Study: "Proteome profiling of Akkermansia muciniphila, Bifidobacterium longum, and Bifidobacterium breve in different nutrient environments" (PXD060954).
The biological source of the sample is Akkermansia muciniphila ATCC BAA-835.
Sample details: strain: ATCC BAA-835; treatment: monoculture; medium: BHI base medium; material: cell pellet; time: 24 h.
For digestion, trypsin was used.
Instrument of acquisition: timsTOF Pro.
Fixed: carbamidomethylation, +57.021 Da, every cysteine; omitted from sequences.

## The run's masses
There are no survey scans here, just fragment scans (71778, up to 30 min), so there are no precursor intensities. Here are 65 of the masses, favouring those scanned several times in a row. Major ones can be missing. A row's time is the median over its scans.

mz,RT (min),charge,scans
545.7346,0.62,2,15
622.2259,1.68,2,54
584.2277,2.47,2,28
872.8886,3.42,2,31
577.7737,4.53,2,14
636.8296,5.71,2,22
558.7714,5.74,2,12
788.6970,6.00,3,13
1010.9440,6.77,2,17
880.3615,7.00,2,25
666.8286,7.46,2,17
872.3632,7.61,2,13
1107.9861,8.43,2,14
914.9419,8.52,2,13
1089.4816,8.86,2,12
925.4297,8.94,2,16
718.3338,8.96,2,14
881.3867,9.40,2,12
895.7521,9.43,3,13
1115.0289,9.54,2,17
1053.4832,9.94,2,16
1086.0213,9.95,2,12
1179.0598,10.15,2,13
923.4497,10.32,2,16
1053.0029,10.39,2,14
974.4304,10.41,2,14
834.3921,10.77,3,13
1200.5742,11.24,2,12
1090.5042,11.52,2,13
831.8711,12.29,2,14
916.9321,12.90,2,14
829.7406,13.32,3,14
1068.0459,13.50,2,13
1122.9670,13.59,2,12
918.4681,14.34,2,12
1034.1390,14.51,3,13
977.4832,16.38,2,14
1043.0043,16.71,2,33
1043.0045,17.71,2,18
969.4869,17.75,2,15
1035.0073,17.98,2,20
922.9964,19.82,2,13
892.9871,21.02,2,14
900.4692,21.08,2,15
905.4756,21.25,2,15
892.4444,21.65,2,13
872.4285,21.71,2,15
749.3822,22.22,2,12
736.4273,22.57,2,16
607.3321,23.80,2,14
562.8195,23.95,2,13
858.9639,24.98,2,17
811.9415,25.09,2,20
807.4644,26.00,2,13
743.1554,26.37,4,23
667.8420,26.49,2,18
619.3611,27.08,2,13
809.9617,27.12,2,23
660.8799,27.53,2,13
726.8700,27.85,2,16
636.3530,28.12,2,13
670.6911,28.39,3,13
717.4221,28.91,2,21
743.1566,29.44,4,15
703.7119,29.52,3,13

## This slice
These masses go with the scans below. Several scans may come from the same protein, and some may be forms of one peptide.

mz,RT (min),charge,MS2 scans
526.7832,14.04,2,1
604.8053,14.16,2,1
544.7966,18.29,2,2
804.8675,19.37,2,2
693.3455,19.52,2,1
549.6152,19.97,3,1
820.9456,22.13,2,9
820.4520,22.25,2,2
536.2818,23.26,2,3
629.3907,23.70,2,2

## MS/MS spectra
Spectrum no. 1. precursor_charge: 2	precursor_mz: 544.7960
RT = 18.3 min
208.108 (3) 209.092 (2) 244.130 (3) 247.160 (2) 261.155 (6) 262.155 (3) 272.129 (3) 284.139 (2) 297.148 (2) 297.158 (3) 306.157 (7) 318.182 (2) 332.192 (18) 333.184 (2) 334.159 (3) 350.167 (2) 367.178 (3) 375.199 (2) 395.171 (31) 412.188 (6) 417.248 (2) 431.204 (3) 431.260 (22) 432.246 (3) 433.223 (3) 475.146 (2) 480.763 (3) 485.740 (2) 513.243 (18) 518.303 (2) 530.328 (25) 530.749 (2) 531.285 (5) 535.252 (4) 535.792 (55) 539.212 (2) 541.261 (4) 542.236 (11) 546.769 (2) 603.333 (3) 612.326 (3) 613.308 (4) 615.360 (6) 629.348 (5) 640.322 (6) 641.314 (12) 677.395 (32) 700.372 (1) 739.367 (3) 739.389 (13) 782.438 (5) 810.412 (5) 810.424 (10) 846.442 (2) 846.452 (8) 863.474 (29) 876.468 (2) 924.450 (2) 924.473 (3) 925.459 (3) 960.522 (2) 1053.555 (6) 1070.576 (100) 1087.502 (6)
Ranked matches: {"QPWFVVANK": 0.99}
Source protein: GTPase Obg (obg, B2UQ30)
Fragment matches: 535.79 prec-H2O(2+); 677.40 y6; 395.17 b3-NH3; 863.47 y7; 530.33 y5; 431.26 y4; 332.19 y3; 739.39 b6-H2O; 542.24 b4-NH3; 810.42 b7-H2O; 846.45 y7-NH3; 261.16 y2; 640.32 b5-H2O; 925.46 b8-NH3; 208.11 b2-H2O; 480.76 y8(2+); 431.20 internal PWF; 244.13 y2-NH3; 433.22 internal WFV; 924.47 b8-H2O; 960.52 y8; 284.14 internal PW; 209.09 b2-NH3; 417.25 internal FVVA

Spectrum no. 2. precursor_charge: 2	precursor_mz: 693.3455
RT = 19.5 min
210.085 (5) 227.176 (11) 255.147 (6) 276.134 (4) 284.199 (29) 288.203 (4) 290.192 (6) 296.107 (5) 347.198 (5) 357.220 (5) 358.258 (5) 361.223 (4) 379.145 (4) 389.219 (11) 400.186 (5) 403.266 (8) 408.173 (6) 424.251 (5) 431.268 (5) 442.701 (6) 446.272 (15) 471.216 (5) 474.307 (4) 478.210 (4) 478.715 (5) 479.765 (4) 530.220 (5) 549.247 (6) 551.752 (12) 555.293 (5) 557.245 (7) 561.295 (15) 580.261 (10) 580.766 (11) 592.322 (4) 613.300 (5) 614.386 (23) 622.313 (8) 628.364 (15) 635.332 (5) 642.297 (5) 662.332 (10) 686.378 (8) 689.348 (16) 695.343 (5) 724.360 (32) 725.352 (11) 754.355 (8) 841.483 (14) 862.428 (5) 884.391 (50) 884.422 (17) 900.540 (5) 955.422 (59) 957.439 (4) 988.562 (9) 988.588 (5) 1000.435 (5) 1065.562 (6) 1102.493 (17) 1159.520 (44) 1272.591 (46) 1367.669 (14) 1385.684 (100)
Ranked matches: {"ILGFACYDVTAR": 0.99}
Source protein: N-acetyltransferase domain-containing protein (Amuc_0249, B2UME3)
Fragment matches: 1385.68 prec; 955.42 y8; 884.39 y7; 1272.59 y11; 1159.52 y10; 724.36 y6; 284.20 b3; 1102.49 y9; 446.27 y4; 561.30 y5; 551.75 y9(2+); 389.22 internal LGFA; 580.77 y10(2+) isotope; 227.18 b2; 580.26 y10(2+); 662.33 b6; 403.27 a4; 442.70 y7(2+); 347.20 y3; 431.27 b4; 478.72 y8(2+) isotope; 276.13 internal GFA; 379.15 internal FAC; 478.21 y8(2+)

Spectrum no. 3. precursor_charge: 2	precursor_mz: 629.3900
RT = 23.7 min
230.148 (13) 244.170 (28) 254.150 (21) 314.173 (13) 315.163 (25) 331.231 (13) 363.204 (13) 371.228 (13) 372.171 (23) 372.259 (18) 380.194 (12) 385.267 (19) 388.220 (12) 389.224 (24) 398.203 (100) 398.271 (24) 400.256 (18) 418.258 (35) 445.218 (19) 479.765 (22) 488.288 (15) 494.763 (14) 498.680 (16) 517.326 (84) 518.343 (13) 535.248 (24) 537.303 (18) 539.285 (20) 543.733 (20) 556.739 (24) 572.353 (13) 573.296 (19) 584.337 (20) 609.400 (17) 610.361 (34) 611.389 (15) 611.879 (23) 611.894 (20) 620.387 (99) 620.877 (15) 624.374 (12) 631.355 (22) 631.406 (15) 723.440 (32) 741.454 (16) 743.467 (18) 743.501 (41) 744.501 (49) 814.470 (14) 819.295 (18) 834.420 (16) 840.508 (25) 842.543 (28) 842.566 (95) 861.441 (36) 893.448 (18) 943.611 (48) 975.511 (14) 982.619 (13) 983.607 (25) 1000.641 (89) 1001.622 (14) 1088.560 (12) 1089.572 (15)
Ranked matches: {"SGLGTVLLVSALK": 0.99}
Source protein: N-acetyltransferase domain-containing protein (Amuc_0249, B2UME3)
Fragment matches: 398.20 b5-H2O; 620.39 prec-H2O(2+); 842.57 y8; 1000.64 y10; 517.33 y5; 943.61 y9; 743.50 y7; 418.26 y4; 610.36 b7-H2O; 723.44 b8-H2O; 315.16 b4; 840.51 b9; 983.61 y10-NH3; 372.26 y7(2+); 400.26 y4-H2O; 741.45 b8; 620.88 prec-NH3(2+); 331.23 y3; 371.23 internal LGTV; 230.15 a3; 982.62 y10-H2O

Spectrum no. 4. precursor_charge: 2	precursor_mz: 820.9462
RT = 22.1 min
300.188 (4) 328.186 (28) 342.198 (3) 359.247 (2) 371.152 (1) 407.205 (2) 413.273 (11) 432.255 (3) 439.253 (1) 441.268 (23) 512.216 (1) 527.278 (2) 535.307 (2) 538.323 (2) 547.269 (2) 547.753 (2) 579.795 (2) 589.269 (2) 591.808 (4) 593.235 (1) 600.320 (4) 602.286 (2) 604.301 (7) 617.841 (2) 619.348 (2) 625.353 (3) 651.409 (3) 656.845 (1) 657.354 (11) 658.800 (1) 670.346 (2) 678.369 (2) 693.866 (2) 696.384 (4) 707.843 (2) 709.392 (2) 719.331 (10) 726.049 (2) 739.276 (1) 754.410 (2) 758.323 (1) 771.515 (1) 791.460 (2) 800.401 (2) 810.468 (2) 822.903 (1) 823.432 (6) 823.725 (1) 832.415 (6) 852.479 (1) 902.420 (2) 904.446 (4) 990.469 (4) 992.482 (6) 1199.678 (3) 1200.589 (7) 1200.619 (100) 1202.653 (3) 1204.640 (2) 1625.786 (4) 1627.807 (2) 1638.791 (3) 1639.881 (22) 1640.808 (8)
Ranked matches: {"VDIIPISALN[+0.9840]GDGISR": 0.99}
Source protein: GTPase Obg (obg, B2UQ30)
Fragment matches: 1200.62 y12; 328.19 b3; 441.27 b4; 413.27 a4; 657.35 y13(2+); 719.33 y7; 604.30 y6; 832.42 y8; 591.81 y12-H2O(2+); 300.19 a3; 651.41 b6; 432.26 y4; 538.32 b5; 791.46 b8-H2O; 439.25 internal DIIP

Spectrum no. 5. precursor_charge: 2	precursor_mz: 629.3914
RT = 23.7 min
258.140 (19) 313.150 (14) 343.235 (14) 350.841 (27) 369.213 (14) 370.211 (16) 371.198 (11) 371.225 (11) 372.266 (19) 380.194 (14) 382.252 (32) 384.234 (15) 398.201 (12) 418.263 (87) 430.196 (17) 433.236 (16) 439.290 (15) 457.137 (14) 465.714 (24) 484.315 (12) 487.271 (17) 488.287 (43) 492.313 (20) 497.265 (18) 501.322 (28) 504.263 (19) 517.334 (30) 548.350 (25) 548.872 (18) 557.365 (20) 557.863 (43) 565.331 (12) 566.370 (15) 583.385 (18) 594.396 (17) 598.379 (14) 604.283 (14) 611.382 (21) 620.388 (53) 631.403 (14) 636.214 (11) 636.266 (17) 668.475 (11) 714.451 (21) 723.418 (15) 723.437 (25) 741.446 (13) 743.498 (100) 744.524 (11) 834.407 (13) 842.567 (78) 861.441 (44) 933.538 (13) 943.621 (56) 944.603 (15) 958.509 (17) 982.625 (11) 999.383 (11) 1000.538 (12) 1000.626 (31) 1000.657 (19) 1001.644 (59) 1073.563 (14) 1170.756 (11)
Same precursor as scan 3 and at about the same time. Shared peaks include that scan's b8, y4, y5, y7, y8, y9 and y10.
Ranked matches: {"SGLGTVLLVSALK": 0.99}
Source protein: N-acetyltransferase domain-containing protein (Amuc_0249, B2UME3)
Fragment matches: 743.50 y7; 418.26 y4; 842.57 y8; 943.62 y9; 620.39 prec-H2O(2+); 1000.63 y10; 517.33 y5; 548.35 y11-H2O(2+); 723.44 b8-H2O; 557.37 y11(2+); 492.31 y10-NH3(2+); 258.14 b3; 497.27 b6-H2O; 741.45 b8; 398.20 b5-H2O; 371.23 internal LGTV; 982.63 y10-H2O; 1170.76 y12

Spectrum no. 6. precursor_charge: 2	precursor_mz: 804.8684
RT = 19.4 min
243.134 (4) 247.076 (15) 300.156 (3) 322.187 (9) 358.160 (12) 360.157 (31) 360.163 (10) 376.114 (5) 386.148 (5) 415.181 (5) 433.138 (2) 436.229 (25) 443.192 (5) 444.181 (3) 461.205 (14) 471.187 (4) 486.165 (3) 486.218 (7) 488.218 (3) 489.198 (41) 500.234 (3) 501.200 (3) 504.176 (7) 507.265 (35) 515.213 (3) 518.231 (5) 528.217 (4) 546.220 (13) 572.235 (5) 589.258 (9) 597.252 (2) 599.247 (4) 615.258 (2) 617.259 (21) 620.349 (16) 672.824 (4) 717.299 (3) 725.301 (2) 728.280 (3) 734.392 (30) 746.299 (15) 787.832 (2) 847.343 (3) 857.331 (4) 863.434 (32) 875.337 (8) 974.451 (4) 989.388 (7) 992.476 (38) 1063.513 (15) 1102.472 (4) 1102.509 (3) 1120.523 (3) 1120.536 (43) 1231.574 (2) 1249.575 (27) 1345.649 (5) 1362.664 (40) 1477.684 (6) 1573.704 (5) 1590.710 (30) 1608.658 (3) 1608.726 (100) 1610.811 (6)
Ranked matches: {"MDLEGAEENLANFR": 0.99}
Source protein: GTPase Obg (obg, B2UQ30)
Fragment matches: 1608.73 prec; 1120.54 y10; 489.20 b4; 1362.66 y12; 992.48 y8; 507.27 y4; 863.43 y7; 360.16 b3; 734.39 y6; 1249.58 y11; 436.23 y3; 617.26 b6; 620.35 y5; 247.08 b2; 746.30 b7; 1063.51 y9; 461.21 a4; 546.22 b5; 358.16 internal DLE; 589.26 a6; 322.19 y2; 875.34 b8; 486.22 internal EENL; 989.39 b9; 1477.68 y13; 415.18 internal DLEG; 243.13 internal LE; 599.25 b6-H2O; 672.82 y12-H2O(2+); 1102.47 b10; 857.33 b8-H2O; 471.19 b4-H2O; 300.16 internal LEG; 847.34 a8; 1231.57 y11-H2O

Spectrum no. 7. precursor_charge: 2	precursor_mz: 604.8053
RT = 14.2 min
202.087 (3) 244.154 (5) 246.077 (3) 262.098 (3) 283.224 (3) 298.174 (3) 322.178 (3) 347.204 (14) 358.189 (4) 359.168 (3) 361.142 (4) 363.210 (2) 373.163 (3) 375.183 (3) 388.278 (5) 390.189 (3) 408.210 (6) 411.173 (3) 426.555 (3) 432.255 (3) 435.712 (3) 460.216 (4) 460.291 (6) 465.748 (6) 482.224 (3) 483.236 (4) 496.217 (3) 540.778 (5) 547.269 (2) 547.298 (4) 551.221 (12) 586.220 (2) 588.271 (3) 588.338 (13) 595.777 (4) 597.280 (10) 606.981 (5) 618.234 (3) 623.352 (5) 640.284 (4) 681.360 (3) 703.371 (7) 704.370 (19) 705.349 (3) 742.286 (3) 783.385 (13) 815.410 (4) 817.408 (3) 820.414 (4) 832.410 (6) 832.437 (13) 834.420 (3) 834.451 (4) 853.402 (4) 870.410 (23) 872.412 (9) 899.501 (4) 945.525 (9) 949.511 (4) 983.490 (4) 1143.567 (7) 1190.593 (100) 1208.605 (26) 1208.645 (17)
Ranked matches: {"QPISCYIATR": 0.99}
Source protein: N-acetyltransferase domain-containing protein (Amuc_0249, B2UME3)
Fragment matches: 1208.61 prec; 870.41 y7; 347.20 y3; 783.39 y6; 460.29 y4; 623.35 y5; 540.78 y9(2+); 853.40 y7-NH3; 983.49 y8; 322.18 b3-NH3; 435.71 y7(2+)

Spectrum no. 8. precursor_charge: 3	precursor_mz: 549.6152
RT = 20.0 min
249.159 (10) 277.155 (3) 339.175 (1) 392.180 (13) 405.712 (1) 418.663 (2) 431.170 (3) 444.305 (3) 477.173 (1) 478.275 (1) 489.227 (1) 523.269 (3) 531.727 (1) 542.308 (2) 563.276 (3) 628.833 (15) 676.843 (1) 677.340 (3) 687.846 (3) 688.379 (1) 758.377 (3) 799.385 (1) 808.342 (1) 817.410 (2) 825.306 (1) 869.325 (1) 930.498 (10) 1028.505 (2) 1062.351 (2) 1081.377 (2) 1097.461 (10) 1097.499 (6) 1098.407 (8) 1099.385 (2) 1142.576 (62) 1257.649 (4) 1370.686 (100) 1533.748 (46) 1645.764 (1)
Ranked matches: {"LYDLPDIEEDLRR": 0.99}
Source protein: N-acetyltransferase domain-containing protein (Amuc_0249, B2UME3)
Fragment matches: 1370.69 y11; 1142.58 y9; 1533.75 y12; 392.18 b3; 930.50 y7; 249.16 a2; 277.16 b2; 444.31 y3; 523.27 y8(2+); 758.38 y12-H2O(2+); 563.28 y9-NH3(2+); 677.34 y11-NH3(2+); 1028.51 y8-NH3; 817.41 y6; 542.31 y4-NH3; 676.84 y11-H2O(2+); 688.38 y5

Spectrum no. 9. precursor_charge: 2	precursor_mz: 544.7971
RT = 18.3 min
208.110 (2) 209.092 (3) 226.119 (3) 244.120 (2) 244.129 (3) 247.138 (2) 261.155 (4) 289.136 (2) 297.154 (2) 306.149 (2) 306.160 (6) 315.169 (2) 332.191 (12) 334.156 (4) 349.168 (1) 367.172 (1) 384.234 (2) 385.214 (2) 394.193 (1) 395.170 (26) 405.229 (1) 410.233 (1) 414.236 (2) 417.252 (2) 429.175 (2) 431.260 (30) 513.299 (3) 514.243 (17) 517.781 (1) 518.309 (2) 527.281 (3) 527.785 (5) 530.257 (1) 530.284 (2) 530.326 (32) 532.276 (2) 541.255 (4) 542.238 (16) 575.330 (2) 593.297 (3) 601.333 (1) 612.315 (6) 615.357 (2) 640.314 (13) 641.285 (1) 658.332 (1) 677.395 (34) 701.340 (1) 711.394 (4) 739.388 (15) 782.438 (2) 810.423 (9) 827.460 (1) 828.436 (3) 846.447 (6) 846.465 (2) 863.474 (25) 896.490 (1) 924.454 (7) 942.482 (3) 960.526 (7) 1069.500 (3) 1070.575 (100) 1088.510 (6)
The same precursor as scan 1 and at about the same time. Shared peaks include scan 1's y2, y3, y4, y5, y6, y7 and y8.
Ranked matches: {"QPWFVVANK": 0.99}
Source protein: GTPase Obg (obg, B2UQ30)
Fragment matches: 677.40 y6; 530.33 y5; 431.26 y4; 395.17 b3-NH3; 863.47 y7; 542.24 b4-NH3; 739.39 b6-H2O; 332.19 y3; 810.42 b7-H2O; 960.53 y8; 846.45 y7-NH3; 306.16 internal WF-CO; 334.16 internal WF; 541.26 b4-H2O; 261.16 y2; 209.09 b2-NH3; 513.30 y5-NH3; 244.13 y2-NH3; 226.12 b2; 828.44 b7; 942.48 b8; 414.24 y4-NH3; 208.11 b2-H2O; 315.17 y3-NH3; 658.33 b5

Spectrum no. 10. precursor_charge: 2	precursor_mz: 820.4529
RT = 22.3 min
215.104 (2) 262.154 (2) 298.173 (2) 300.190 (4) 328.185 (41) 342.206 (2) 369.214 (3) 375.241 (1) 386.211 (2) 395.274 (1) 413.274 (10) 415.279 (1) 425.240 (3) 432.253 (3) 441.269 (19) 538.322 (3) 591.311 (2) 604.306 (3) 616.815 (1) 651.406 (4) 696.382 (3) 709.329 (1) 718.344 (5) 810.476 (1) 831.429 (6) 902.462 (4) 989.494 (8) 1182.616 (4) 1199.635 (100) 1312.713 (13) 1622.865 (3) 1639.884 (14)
Relative to scan 4, this peptide measures about 0.99 Da lighter. Shared peaks include that scan's b3, b4, b5, b6, y4 and y6. Moved by the same mass: scan 4's y7 to 718.34, y8 to 831.43, y12 to 1199.64.
Ranked matches: {"VDIIPISALNGDGISR": 0.99}
Source protein: GTPase Obg (obg, B2UQ30)
Fragment matches: 1199.64 y12; 328.19 b3; 441.27 b4; 1312.71 y13; 413.27 a4; 989.49 y10; 831.43 y8; 718.34 y7; 902.46 y9; 651.41 b6; 300.19 a3; 1182.62 y12-NH3; 432.25 y4; 604.31 y6; 369.21 internal PISA; 538.32 b5; 298.17 internal PIS; 215.10 b2; 591.31 y12-H2O(2+); 262.15 y2; 375.24 y3

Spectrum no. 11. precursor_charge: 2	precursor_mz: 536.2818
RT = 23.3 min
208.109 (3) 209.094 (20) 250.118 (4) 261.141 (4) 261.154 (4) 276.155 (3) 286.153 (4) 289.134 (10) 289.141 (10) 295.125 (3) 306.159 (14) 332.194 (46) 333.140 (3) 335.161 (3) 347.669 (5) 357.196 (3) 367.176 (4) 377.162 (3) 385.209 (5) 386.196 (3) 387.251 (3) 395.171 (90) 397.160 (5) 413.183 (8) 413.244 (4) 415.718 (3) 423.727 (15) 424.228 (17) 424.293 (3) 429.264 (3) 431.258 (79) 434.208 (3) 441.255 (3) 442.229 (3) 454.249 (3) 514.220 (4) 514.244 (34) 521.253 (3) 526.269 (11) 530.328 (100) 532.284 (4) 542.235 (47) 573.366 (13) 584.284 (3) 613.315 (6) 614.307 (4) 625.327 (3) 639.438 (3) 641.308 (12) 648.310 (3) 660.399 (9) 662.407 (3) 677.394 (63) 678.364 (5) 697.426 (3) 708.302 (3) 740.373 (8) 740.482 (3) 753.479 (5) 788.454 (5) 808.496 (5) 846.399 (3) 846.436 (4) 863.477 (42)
Relative to scan 1, the neutral mass is about 17.03 Da lighter. Shared peaks include scan 1's y2, y3, y4, y5, y6 and y7.
Ranked matches: {"[-17.0265]-QPWFVVANK": 0.99}
Source protein: GTPase Obg (obg, B2UQ30)
Fragment matches: 530.33 y5; 395.17 b3; 431.26 y4; 677.39 y6; 542.24 b4; 332.19 y3; 863.48 y7; 514.24 a4; 209.09 b2; 423.73 y7-NH3(2+); 641.31 b5; 740.37 b6; 613.32 a5; 367.18 a3; 846.44 y7-NH3; 261.15 y2; 377.16 b3-H2O

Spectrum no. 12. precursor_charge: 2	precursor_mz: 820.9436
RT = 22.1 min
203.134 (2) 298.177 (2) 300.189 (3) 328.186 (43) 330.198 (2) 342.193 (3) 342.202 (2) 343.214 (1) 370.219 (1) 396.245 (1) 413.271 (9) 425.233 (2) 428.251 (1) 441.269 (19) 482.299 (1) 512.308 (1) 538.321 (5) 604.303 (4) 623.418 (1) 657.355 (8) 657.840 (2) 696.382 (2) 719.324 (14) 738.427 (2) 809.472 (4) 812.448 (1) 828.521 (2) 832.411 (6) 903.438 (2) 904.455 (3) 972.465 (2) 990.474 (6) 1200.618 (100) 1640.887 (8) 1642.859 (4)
Same precursor as scan 4 and at about the same time. The peaks in common include scan 4's b3, b4, b5, y6, y7, y8, y12 and y13(2+).
Ranked matches: {"VDIIPISALN[+0.9840]GDGISR": 0.98}
Source protein: GTPase Obg (obg, B2UQ30)
Fragment matches: 1200.62 y12; 328.19 b3; 441.27 b4; 719.32 y7; 413.27 a4; 657.36 y13(2+); 1640.89 prec; 832.41 y8; 990.47 y10; 538.32 b5; 604.30 y6; 809.47 b8; 300.19 a3; 738.43 b7; 342.20 internal DII; 903.44 y9; 298.18 internal PIS; 972.47 y10-H2O; 482.30 internal PISAL

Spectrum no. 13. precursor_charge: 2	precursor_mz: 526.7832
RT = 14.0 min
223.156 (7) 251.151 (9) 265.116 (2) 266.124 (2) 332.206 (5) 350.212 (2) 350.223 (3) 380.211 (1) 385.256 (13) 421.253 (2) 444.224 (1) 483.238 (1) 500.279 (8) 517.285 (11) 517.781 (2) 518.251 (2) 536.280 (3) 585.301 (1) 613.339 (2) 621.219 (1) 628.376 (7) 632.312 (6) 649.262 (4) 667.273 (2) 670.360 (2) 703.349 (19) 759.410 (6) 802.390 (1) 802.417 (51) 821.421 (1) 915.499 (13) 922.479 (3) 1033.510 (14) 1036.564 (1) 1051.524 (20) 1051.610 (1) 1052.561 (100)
Ranked matches: {"HLVADWVGR": 0.99}
Source protein: N-acetyltransferase domain-containing protein (Amuc_0249, B2UME3)
Fragment matches: 1052.56 prec; 802.42 y7; 703.35 y6; 915.50 y8; 517.29 y4; 251.15 b2; 223.16 a2; 632.31 y5; 332.21 b3-H2O; 536.28 b5; 421.25 b4; 517.78 prec-H2O(2+); 821.42 b7

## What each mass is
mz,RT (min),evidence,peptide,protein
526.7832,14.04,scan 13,HLVADWVGR,N-acetyltransferase domain-containing protein (B2UME3)
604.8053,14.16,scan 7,QPISCYIATR,N-acetyltransferase domain-containing protein (B2UME3)
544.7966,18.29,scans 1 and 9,QPWFVVANK,obg
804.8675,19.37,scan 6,MDLEGAEENLANFR,obg
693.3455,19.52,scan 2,ILGFACYDVTAR,N-acetyltransferase domain-containing protein (B2UME3)
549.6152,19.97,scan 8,LYDLPDIEEDLRR,N-acetyltransferase domain-containing protein (B2UME3)
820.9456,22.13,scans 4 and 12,VDIIPISALN[+0.9840]GDGISR,obg
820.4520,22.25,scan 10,VDIIPISALNGDGISR,obg
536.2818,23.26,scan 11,[-17.0265]-QPWFVVANK,obg
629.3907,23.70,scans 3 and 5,SGLGTVLLVSALK,N-acetyltransferase domain-containing protein (B2UME3)

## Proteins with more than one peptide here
- Scans 1, 4, 6, 9, 10, 11 and 12: 3 peptides of GTPase Obg (obg, B2UQ30). These scans cover residues 292-314 and 320-335 of its 350 residues.
- Scans 2, 3, 5, 7, 8 and 13: 5 peptides of N-acetyltransferase domain-containing protein (Amuc_0249, B2UME3). These scans cover residues 8-20, 37-45, 62-71, 75-86 and 101-113 of its 158 residues.